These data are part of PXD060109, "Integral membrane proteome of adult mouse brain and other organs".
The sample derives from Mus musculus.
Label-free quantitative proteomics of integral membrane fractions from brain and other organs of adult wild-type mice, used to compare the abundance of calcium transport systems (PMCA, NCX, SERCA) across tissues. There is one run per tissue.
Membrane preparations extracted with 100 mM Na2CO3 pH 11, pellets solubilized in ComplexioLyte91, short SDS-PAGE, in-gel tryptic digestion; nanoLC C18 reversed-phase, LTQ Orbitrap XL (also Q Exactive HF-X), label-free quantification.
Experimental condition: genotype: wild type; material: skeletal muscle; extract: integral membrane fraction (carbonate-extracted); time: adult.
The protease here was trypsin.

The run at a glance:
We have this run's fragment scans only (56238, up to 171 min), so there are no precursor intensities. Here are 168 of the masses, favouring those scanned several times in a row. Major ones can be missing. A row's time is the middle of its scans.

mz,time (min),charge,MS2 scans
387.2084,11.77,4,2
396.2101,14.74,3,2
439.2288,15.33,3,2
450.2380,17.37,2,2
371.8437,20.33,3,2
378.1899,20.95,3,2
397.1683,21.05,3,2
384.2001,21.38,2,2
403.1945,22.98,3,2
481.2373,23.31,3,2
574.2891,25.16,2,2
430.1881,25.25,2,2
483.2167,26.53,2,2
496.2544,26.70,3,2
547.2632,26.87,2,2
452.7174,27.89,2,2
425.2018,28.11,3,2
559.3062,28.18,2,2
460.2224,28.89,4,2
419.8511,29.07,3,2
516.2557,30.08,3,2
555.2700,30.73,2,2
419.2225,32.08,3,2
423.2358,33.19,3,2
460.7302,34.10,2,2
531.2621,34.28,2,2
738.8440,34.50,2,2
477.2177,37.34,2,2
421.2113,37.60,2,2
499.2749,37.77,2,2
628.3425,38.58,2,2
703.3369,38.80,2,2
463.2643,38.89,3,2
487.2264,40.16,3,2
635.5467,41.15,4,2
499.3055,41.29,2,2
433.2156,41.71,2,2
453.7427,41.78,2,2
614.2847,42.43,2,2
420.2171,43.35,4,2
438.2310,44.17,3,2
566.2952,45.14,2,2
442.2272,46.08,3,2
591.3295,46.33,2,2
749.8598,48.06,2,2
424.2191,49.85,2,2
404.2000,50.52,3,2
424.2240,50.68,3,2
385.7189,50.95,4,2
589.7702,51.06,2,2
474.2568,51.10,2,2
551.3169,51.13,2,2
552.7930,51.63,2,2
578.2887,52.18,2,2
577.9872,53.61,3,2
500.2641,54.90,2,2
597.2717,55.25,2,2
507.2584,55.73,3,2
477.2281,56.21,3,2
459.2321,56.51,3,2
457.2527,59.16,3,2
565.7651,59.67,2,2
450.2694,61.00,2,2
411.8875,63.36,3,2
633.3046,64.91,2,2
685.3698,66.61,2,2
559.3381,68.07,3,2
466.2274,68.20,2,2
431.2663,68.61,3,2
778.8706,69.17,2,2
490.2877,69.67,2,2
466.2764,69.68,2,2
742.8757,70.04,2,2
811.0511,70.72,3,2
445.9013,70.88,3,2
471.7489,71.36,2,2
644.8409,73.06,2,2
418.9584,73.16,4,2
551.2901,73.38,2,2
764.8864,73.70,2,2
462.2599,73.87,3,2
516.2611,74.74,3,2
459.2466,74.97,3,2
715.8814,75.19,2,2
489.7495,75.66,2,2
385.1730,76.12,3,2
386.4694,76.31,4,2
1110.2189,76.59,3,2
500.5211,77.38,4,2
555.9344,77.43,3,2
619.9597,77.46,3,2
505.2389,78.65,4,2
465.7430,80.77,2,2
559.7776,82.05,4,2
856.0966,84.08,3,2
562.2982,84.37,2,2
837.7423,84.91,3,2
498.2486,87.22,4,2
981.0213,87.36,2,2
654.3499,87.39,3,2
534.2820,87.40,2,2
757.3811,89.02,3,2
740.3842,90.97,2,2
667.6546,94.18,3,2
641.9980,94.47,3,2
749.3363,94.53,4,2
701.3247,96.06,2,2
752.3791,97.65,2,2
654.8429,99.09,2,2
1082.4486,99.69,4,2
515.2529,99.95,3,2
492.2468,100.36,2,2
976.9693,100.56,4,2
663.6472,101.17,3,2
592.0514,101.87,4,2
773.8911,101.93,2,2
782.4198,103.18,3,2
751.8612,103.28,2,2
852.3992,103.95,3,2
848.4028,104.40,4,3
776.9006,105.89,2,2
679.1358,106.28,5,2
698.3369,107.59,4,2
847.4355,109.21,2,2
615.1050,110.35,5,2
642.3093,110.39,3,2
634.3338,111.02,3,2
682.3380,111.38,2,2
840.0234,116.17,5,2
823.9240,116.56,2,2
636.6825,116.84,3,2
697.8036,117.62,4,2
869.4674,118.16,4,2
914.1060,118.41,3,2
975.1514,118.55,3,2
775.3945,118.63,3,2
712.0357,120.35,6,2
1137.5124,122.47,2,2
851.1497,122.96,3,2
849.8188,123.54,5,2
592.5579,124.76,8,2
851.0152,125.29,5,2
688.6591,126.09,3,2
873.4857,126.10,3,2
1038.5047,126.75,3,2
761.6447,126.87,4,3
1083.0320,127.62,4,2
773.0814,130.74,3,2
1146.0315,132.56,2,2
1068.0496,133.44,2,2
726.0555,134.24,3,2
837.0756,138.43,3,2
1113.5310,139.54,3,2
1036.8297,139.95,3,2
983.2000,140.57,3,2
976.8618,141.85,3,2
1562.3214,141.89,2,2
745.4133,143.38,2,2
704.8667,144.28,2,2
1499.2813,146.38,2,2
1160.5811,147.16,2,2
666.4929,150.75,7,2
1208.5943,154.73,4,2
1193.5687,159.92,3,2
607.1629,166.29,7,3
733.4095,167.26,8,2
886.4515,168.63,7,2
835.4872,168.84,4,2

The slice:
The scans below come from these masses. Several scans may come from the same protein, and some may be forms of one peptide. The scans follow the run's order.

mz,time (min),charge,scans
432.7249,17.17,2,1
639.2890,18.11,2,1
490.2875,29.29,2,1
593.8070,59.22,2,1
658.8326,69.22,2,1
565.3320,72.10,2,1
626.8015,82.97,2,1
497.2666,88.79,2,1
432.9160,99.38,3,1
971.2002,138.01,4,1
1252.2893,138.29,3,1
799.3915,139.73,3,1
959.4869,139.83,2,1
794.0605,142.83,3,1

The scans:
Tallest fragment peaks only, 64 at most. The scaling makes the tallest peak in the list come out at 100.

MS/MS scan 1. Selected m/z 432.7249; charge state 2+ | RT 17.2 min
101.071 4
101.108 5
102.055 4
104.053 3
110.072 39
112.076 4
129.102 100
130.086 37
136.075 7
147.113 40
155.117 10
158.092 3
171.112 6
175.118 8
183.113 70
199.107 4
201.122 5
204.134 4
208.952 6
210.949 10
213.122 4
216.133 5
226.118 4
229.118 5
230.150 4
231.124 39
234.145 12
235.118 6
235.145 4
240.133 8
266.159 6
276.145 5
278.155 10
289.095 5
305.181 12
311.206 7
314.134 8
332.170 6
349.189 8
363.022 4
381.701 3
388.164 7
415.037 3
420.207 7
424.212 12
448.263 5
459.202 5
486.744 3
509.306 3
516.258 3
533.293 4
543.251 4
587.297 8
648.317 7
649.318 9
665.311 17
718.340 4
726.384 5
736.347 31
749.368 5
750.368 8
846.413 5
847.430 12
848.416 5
Ranked matches:
1) KAGC[+57.0215]VAMK (secure)
Marked peaks: 129.10 [y1-H2O+]; 183.11 [b2-NH3+]; 147.11 [y1+]; 130.09 [y1-NH3+]; 736.35 [y7+]; 665.31 [y6+]; 424.21 [p-NH3++]; 278.16 [y2+]; 240.13 [b3-NH3+]; 349.19 [y3+]; 587.30 [b6+]; 388.16 [int(AGC[+57.0215]V)]; 289.10 [int(AGC[+57.0215])]; 101.11 [a1+]; 448.26 [y4+]; 718.34 [b7+]; 104.05 [imm M]; 516.26 [b5+]

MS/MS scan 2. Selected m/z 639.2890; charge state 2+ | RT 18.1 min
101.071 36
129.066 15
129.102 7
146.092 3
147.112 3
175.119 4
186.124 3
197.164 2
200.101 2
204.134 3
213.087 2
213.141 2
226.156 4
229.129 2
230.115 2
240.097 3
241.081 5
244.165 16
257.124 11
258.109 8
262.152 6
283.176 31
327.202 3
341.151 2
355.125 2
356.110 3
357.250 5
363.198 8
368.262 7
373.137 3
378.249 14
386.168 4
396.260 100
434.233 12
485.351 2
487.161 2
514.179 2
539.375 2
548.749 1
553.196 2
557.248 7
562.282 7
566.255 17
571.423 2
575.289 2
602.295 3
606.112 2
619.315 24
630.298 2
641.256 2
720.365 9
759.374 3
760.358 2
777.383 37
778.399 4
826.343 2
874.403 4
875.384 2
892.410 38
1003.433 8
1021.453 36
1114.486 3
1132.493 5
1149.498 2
Ranked matches:
1) GAQEN[+0.9840]GTGQATSR (secure)
Marked peaks: 892.41 [y9+]; 777.38 [y8+]; 1021.45 [y10+]; 101.07 [a2+]; 619.32 [y6+]; 566.26 [y11-H2O++]; 129.07 [b2+]; 434.23 [y4+]; 257.12 [b3+]; 720.37 [y7+]; 258.11 [int(QE)]; 363.20 [y3+]; 1003.43 [y10-H2O+]; 262.15 [y2+]; 1132.49 [y11-NH3+]; 386.17 [b4+]; 175.12 [y1+]; 874.40 [y9-H2O+]; 759.37 [y8-H2O+]; 240.10 [b3-NH3+]; 602.30 [y6-NH3+]; 373.14 [int(QEN[+0.9840])]; 229.13 [a3+]; 355.13 [int(QEN[+0.9840]-H2O)]; 760.36 [y8-NH3+]; 230.12 [int(QE-CO)]; 1149.50 [y11+]; 200.10 [int(AQ)]; 641.26 [b7-H2O+]; 875.38 [y9-NH3+]

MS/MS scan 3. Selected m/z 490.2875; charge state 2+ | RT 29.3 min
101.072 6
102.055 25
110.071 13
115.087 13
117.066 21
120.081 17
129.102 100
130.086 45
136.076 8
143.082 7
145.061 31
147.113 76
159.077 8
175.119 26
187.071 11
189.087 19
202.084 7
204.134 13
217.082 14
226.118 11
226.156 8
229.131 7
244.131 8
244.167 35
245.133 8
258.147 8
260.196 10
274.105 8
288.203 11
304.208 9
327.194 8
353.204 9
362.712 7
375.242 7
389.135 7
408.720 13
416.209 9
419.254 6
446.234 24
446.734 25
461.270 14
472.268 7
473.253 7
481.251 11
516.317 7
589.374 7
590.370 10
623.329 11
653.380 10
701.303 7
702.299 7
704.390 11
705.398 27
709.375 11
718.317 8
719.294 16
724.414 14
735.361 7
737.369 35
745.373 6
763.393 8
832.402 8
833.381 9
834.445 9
Ranked matches:
1) AAIAHLQQK (secure)
Marked peaks: 129.10 [y1-H2O+]; 147.11 [y1+]; 130.09 [y1-NH3+]; 705.40 [b7+]; 724.41 [y6+]; 115.09 [a2+]; 408.72 [b8-NH3++]; 110.07 [imm H]; 653.38 [y5+]; 353.20 [b7++]; 258.15 [y2-NH3+]; 327.19 [y5++]; 516.32 [y4+]; 143.08 [b2+]; 362.71 [y6++]; 419.25 [y7++]; 101.07 [imm Q]

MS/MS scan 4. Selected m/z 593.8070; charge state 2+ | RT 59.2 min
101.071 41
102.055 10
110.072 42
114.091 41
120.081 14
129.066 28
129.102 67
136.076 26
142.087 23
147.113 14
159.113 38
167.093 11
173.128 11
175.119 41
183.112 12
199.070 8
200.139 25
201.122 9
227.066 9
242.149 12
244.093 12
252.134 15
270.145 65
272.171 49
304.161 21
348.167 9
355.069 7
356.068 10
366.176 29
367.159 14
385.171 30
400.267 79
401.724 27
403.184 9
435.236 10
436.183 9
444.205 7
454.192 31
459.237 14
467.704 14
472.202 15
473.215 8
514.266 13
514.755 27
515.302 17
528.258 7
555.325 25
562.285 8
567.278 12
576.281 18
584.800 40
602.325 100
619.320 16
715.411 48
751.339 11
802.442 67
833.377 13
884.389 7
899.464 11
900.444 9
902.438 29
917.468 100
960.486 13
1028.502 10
Ranked matches:
1) [+27.9949]-IQDSLSDKPR (probable)
Marked peaks: 602.33 [y5+]; 917.47 [y8+]; 400.27 [y3+]; 802.44 [y7+]; 270.15 [b2+]; 272.17 [y2+]; 715.41 [y6+]; 101.07 [imm Q]; 175.12 [y1+]; 114.09 [a1+]; 584.80 [p-H2O++]; 454.19 [b4-H2O+]; 385.17 [b3+]; 514.76 [y9-NH3++]; 401.72 [y7++]; 142.09 [b1+]; 252.13 [b2-H2O+]; 472.20 [b4+]; 367.16 [b3-H2O+]; 459.24 [y8++]; 514.27 [y9-H2O++]; 244.09 [int(QD)]; 183.11 [int(SL-H2O)]; 242.15 [a2+]; 567.28 [b5-H2O+]; 899.46 [y8-H2O+]; 173.13 [int(SL-CO)]; 1028.50 [y9-NH3+]; 403.18 [int(DSLS)]; 201.12 [int(SL)]; 900.44 [y8-NH3+]

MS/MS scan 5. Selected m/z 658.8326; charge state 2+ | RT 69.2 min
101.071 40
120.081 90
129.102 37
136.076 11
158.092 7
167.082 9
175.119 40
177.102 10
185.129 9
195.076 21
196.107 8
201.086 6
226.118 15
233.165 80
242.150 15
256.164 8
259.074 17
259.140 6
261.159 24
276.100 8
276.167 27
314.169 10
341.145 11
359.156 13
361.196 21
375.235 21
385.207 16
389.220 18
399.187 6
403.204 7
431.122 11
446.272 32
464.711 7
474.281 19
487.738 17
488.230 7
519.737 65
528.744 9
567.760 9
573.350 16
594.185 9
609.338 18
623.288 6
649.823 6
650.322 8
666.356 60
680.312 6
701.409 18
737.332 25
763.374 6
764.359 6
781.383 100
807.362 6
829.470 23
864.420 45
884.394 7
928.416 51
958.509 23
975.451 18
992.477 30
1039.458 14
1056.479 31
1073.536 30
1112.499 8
Ranked matches:
1) [+27.9949]-SKDEQQVIWR (probable)
2) S[+27.9949]KDEQQVIWR (outside chance)
Marked peaks (best match): 175.12 [y1+]; 101.07 [imm Q]; 1073.54 [y8+]; 829.47 [y6+]; 958.51 [y7+]; 361.20 [y2+]; 474.28 [y3+]; 701.41 [y5+]; 573.35 [y4+]; 226.12 [b2-H2O+]; 359.16 [b3+]; 341.15 [b3-H2O+]; 650.32 [p-NH3++]; 158.09 [y1-NH3+]; 649.82 [p-H2O++]

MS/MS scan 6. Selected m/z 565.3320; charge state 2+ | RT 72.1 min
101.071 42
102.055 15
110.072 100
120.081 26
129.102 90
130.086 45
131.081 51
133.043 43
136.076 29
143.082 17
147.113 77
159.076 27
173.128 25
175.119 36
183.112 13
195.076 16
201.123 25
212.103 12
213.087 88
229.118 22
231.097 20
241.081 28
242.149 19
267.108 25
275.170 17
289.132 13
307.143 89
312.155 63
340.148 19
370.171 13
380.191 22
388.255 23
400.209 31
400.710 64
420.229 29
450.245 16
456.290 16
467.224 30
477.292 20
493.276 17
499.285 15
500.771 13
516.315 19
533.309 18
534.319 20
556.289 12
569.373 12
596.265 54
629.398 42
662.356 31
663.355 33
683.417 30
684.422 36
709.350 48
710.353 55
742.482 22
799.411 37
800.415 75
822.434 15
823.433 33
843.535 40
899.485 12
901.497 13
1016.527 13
Ranked matches:
1) SAQTILQLQK (secure)
Marked peaks: 129.10 [y1-H2O+]; 147.11 [y1+]; 131.08 [a2+]; 130.09 [y1-NH3+]; 629.40 [y5+]; 101.07 [imm Q]; 843.54 [y7+]; 159.08 [b2+]; 388.26 [y3+]; 742.48 [y6+]; 477.29 [y8-H2O++]; 516.32 [y4+]; 275.17 [y2+]; 499.29 [y4-NH3+]; 370.17 [b4-H2O+]

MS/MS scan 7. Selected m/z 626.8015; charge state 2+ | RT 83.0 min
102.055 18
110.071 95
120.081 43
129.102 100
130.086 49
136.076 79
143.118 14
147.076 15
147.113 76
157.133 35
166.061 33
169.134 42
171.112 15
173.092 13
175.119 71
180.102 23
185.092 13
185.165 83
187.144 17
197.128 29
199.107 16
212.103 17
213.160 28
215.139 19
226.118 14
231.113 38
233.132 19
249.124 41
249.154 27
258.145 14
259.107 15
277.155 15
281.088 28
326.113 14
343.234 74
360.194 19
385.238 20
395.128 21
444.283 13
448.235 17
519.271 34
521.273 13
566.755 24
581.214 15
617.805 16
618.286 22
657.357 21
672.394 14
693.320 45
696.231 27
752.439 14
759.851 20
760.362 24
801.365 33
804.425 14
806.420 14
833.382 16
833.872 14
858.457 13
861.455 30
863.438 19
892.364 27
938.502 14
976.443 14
Ranked matches:
1) [+27.9949]-HDNWDLTPVK (probable)
Marked peaks: 129.10 [y1-H2O+]; 110.07 [imm H]; 147.11 [y1+]; 343.23 [y3+]; 130.09 [y1-NH3+]; 166.06 [b1+]; 281.09 [b2+]; 892.36 [b7-H2O+]; 696.23 [b5+]; 618.29 [p-NH3++]; 395.13 [b3+]; 617.81 [p-H2O++]; 581.21 [b4+]; 672.39 [y6+]; 444.28 [y4+]; 858.46 [y7+]

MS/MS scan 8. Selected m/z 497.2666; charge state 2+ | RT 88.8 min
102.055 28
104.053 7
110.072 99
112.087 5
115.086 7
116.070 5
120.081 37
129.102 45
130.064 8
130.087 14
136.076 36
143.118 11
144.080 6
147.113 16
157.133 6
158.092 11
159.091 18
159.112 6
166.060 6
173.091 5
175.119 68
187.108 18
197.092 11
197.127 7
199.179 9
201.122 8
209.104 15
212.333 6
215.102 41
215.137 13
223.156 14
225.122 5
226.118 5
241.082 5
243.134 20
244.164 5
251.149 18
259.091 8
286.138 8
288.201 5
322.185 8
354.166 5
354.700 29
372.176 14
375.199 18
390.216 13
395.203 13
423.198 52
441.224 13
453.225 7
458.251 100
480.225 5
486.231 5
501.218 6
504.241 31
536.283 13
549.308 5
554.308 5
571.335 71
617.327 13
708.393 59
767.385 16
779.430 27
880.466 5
Ranked matches:
1) [+27.9949]-SVAHLPWR (favoured)
2) S[+27.9949]VAHLPWR (outside chance)
Marked peaks (best match): 458.25 [y3+]; 110.07 [imm H]; 571.34 [y4+]; 175.12 [y1+]; 708.39 [y5+]; 423.20 [b4+]; 215.10 [b2+]; 354.70 [y5++]; 779.43 [y6+]; 159.09 [imm W]; 187.11 [a2+]; 251.15 [int(HL)]; 209.10 [int(AH)]; 223.16 [int(HL-CO)]; 441.22 [y3-NH3+]; 536.28 [b5+]; 390.22 [y6++]; 395.20 [a4+]; 197.09 [b2-H2O+]; 158.09 [y1-NH3+]; 286.14 [b3+]; 322.19 [int(AHL)]; 554.31 [y4-NH3+]; 112.09 [imm R-NH3]

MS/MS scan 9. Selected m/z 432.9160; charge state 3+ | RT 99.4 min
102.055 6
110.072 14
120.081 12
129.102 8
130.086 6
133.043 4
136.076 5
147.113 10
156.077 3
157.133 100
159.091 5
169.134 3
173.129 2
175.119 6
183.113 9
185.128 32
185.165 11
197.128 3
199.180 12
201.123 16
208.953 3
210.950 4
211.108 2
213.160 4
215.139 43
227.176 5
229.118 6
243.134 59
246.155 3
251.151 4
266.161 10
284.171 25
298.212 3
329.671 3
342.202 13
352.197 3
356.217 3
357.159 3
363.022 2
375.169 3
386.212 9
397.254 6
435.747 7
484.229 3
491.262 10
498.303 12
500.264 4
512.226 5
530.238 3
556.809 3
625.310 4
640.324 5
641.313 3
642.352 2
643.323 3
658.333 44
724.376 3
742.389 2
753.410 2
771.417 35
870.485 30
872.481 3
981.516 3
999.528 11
Ranked matches:
1) ALLEVIC[+57.0215]TLHK (secure)
Marked peaks: 157.13 [a2+]; 243.13 [int(LE)]; 658.33 [y5+]; 215.14 [int(TL)]; 771.42 [y6+]; 185.13 [b2+]; 870.49 [y7+]; 284.17 [y2+]; 201.12 [int(EV-CO)]; 110.07 [imm H]; 342.20 [int(LEV)]; 498.30 [y4+]; 199.18 [int(LL-CO)]; 999.53 [y8+]; 185.17 [int(VI-CO)]; 266.16 [y2-H2O+]; 147.11 [y1+]; 491.26 [y8-H2O++]; 386.21 [y6++]; 129.10 [y1-H2O+]; 435.75 [y7++]; 229.12 [int(EV)]; 397.25 [y3+]; 130.09 [y1-NH3+]; 102.06 [imm E]; 227.18 [int(LL)]; 512.23 [int(C[+57.0215]TLH)]; 640.32 [y5-H2O+]; 133.04 [imm C(cam)]; 213.16 [int(VI)]; 251.15 [int(LH)]; 500.26 [y8++]; 556.81 [y9++]; 375.17 [int(IC[+57.0215]T)]; 197.13 [int(TL-H2O)]; 981.52 [y8-H2O+]; 352.20 [int(TLH)]; 641.31 [y5-NH3+]; 329.67 [y5++]; 357.16 [int(IC[+57.0215]T-H2O)]; 356.22 [int(LLE)]; 298.21 [b3+]; 211.11 [int(EV-H2O)]; 753.41 [y6-H2O+]

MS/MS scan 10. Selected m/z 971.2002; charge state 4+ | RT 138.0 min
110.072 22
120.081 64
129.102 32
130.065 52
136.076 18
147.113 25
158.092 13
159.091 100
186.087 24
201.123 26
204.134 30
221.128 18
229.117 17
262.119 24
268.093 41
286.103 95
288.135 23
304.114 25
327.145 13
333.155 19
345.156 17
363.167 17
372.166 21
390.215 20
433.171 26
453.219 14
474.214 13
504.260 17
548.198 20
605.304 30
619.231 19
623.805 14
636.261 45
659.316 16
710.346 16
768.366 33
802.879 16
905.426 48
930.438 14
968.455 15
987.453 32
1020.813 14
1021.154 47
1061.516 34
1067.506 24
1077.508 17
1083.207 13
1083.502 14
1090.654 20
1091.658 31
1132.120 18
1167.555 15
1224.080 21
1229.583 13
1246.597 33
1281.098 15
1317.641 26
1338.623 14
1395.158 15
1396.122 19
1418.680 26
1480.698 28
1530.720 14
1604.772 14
Ranked matches:
1) DSTFNAWTGLNDINAEHMFLWTAGQGVHYTNWGK (secure)
Marked peaks: 159.09 [imm W]; 286.10 [b3-H2O+]; 120.08 [imm F]; 905.43 [y7+]; 1021.15 [y27+++ iso1]; 636.26 [b6+]; 1061.52 [y9+]; 768.37 [y6+]; 1246.60 [y11+]; 987.45 [y8-NH3+]; 129.10 [y1-H2O+]; 605.30 [y5+]; 204.13 [y2+]; 1480.70 [b27-NH3++]; 201.12 [int(DI-CO)]; 1418.68 [y13+]; 433.17 [b4-H2O+]; 1317.64 [y12+]; 304.11 [b3+]; 147.11 [y1+]; 186.09 [int(NA)]; 262.12 [int(FN)]; 288.14 [int(WT)]; 110.07 [imm H]; 372.17 [int(NAW)]; 1224.08 [y21++]; 548.20 [b5-NH3+]; 390.22 [y3+]; 619.23 [b6-NH3+]; 333.16 [int(FNA)]; 136.08 [imm Y]; 345.16 [int(WTG)]; 229.12 [int(DI)]; 363.17 [int(TFN)]; 504.26 [y4+]; 659.32 [y12++]; 802.88 [y14++]; 1395.16 [y24++]; 930.44 [y24+++]; 623.81 [y11++]; 1020.81 [y27+++]; 1604.77 [y14+]; 453.22 [y7++]; 1530.72 [y27++]; 327.15 [int(WTG-H2O)]; 158.09 [int(NA-CO)]; 1229.58 [y11-NH3+]

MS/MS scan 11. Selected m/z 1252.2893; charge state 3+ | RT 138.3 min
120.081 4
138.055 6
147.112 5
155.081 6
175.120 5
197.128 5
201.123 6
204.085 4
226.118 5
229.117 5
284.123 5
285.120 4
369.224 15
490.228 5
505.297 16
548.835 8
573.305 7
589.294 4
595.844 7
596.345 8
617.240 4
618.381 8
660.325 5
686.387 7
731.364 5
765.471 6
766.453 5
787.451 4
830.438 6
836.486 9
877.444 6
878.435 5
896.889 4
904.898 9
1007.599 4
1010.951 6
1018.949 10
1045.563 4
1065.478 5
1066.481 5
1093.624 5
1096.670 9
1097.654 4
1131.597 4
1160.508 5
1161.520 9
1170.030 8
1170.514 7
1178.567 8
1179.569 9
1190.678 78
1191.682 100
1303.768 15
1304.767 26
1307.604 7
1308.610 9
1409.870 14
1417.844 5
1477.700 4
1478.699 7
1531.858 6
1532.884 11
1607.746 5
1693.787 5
Ranked matches:
1) ATEP[+15.9949]QNC[+57.0215]HLIEGLENGSEDIDILPSGLAFISTGLK (outside chance)
Marked peaks: 1191.68 [y12+ iso1]; 1190.68 [y12+]; 505.30 [y5+]; 1303.77 [y13+]; 836.49 [y8+]; 596.35 [y12++ iso1]; 618.38 [y6+]; 595.84 [y12++]; 573.31 [int(PSGLAF)]; 201.12 [y4-NH3++]; 1531.86 [y15+]; 155.08 [b2-H2O+]; 284.12 [b3-H2O+]; 1093.62 [y11+]; 147.11 [y1+]; 120.08 [imm F]

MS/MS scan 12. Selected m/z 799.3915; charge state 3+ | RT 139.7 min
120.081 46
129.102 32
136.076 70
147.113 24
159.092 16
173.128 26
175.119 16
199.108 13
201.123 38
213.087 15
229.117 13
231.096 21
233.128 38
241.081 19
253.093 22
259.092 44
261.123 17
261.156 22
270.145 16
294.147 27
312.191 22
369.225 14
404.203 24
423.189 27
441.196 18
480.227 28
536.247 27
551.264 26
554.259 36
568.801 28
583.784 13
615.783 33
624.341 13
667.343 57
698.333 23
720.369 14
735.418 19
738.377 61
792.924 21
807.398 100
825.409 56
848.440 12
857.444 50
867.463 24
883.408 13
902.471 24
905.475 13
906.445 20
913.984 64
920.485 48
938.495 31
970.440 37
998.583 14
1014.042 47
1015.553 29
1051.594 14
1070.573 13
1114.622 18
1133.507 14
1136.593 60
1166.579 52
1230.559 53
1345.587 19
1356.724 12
Ranked matches:
1) DHTSLLASILDPYSNAFAWM[+15.9949]K (secure)
Marked peaks: 807.40 [b8-H2O+]; 136.08 [imm Y]; 738.38 [b7+]; 667.34 [b6+]; 825.41 [b8+]; 1230.56 [y10+]; 920.49 [b9-H2O+]; 120.08 [imm F]; 233.13 [int(PY-CO)]; 201.12 [int(SL)]; 970.44 [y8+]; 554.26 [b5+]; 615.78 [y10++]; 129.10 [y1-H2O+]; 938.50 [b9+]; 480.23 [y3+]; 536.25 [b5-H2O+]; 294.15 [y2+]; 173.13 [int(SL-CO)]; 551.26 [y4+]; 147.11 [y1+]; 404.20 [b8-H2O++]; 698.33 [y5+]; 253.09 [b2+]; 906.45 [y8-CH4SO+]; 1345.59 [y11+]; 261.12 [int(PY)]; 159.09 [imm W]; 213.09 [int(DP)]; 720.37 [b7-H2O+]; 1133.51 [y9+]; 883.41 [y7+]; 229.12 [int(LD)]; 583.78 [y10-CH4SO++]
Further peaks fit a co-eluting peptide: EEISLLEDLNQVIENRLENK/3 at m/z 800.09, with 259.09 [b2+]; 261.16 [y2+]; 902.47 [y7+]; 1015.55 [y8+]; 1114.62 [y9+]; 1356.72 [y11+]

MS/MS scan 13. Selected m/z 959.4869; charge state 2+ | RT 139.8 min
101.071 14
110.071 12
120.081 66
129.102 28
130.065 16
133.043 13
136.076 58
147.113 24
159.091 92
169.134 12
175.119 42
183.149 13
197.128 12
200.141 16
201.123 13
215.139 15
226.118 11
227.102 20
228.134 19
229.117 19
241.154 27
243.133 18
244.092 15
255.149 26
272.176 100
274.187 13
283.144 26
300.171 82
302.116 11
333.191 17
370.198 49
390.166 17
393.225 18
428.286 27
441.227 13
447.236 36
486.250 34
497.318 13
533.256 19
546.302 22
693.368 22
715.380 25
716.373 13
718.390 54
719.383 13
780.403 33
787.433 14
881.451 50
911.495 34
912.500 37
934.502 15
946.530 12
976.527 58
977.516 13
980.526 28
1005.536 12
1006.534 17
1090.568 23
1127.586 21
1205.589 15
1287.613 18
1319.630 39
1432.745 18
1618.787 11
Ranked matches:
1) WLWLNDNPVSFVNWK (secure)
Marked peaks: 272.18 [a2+]; 159.09 [imm W]; 300.17 [b2+]; 120.08 [imm F]; 976.53 [y8+]; 1319.63 [y11+]; 447.24 [y3+]; 486.25 [b3+]; 780.40 [y6+]; 129.10 [y1-H2O+]; 147.11 [y1+]; 1090.57 [y9+]; 546.30 [y4+]; 693.37 [y5+]; 228.13 [int(LN)]; 1432.75 [y12+]; 333.19 [y2+]; 200.14 [int(LN-CO)]; 1205.59 [y10+]; 197.13 [int(PV)]; 169.13 [int(PV-CO)]; 1618.79 [y13+]

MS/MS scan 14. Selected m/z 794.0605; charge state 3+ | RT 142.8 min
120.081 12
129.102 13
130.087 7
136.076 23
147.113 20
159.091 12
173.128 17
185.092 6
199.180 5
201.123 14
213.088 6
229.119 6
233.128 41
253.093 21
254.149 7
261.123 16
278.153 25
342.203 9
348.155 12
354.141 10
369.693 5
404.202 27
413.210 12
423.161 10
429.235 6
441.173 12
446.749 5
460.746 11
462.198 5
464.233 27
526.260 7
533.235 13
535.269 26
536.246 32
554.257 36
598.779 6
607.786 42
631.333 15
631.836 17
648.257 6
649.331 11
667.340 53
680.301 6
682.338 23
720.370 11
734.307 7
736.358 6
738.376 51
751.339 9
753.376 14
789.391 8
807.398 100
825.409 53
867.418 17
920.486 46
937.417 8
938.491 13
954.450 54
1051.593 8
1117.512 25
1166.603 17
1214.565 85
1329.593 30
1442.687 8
Against scan 12, this peptide measures about 15.99 Da lighter. Shared peaks include that scan's b2+, b5+, b6+, b7+, b8+, b9+ and y1+. Shifted by that mass: scan 12's y2+ to 278.15, y3+ to 464.23, y4+ to 535.27, y5+ to 682.34, y7+ to 867.42.
Ranked matches:
1) DHTSLLASILDPYSNAFAWMK (secure)
Marked peaks: 807.40 [b8-H2O+]; 1214.57 [y10+]; 954.45 [y8+]; 825.41 [b8+]; 667.34 [b6+]; 738.38 [b7+]; 920.49 [b9-H2O+]; 607.79 [y10++]; 233.13 [int(PY-CO)]; 554.26 [b5+]; 536.25 [b5-H2O+]; 1329.59 [y11+]; 404.20 [b8-H2O++]; 464.23 [y3+]; 535.27 [y4+]; 1117.51 [y9+]; 278.15 [y2+]; 682.34 [y5+]; 136.08 [imm Y]; 253.09 [b2+]; 147.11 [y1+]; 867.42 [y7+]; 1166.60 [b11+]; 173.13 [int(SL-CO)]; 261.12 [int(PY)]; 753.38 [y6+]; 201.12 [int(SL)]; 938.49 [b9+]; 129.10 [y1-H2O+]; 533.24 [int(PYSNA)]; 120.08 [imm F]; 348.16 [int(PYS)]; 159.09 [imm W]; 413.21 [b8++]; 441.17 [b4+]; 649.33 [b6-H2O+]; 720.37 [b7-H2O+]; 460.75 [b9-H2O++]; 354.14 [b3+]; 423.16 [b4-H2O+]; 342.20 [int(ILD)]; 1442.69 [y12+]; 937.42 [y8-NH3+]; 130.09 [y1-NH3+]; 526.26 [a5+]; 429.24 [int(SILD)]; 229.12 [int(LD)]; 598.78 [y10-H2O++]; 680.30 [int(PYSNAF)]; 213.09 [int(DP)]; 185.09 [int(DP-CO)]; 369.69 [b7++]; 462.20 [int(PYSN)]

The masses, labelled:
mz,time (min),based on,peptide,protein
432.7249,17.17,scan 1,KAGC[+57.0215]VAMK,Mrc1
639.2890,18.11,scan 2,GAQEN[+0.9840]GTGQATSR,Cd34
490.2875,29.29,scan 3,AAIAHLQQK,Tmcc1
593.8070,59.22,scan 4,[+27.9949]-IQDSLSDKPR,Pon3
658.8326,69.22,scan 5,[+27.9949]-SKDEQQVIWR (site uncertain),Mrc1
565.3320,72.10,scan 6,SAQTILQLQK,Tmcc1
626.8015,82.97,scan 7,[+27.9949]-HDNWDLTPVK,Pon3
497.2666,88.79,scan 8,[+27.9949]-SVAHLPWR (site uncertain),Clptm1
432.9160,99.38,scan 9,ALLEVIC[+57.0215]TLHK,Phkg1
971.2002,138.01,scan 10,DSTFNAWTGLNDINAEHMFLWTAGQGVHYTNWGK,Mrc1
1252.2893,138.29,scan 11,ATEP[+15.9949]QNC[+57.0215]HLIEGLENGSEDIDILPSGLAFISTGLK (only a guess),"Pon3, if the peptide is right"
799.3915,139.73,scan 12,DHTSLLASILDPYSNAFAWM[+15.9949]K,Mrc1
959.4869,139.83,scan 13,WLWLNDNPVSFVNWK,Mrc1
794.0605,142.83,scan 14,DHTSLLASILDPYSNAFAWMK,Mrc1

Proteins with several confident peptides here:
- Scans 1, 5, 10, 12, 13 and 14: 5 peptides of Macrophage mannose receptor 1 (Mrc1, Q61830). These scans cover residues 597-604, 692-701, 1001-1034, 1124-1144 and 1306-1320 of its 1456 residues.
- Scans 3 and 6: 2 peptides of Transmembrane and coiled-coil domains protein 1 (Tmcc1, Q69ZZ6). These scans cover residues 228-236 and 284-293 of its 649 residues.
- Scans 4 and 7: 2 peptides of Serum paraoxonase/lactonase 3 (Pon3, Q62087). These scans cover residues 250-259 and 306-315 of its 354 residues. Scan 11 may belong here too.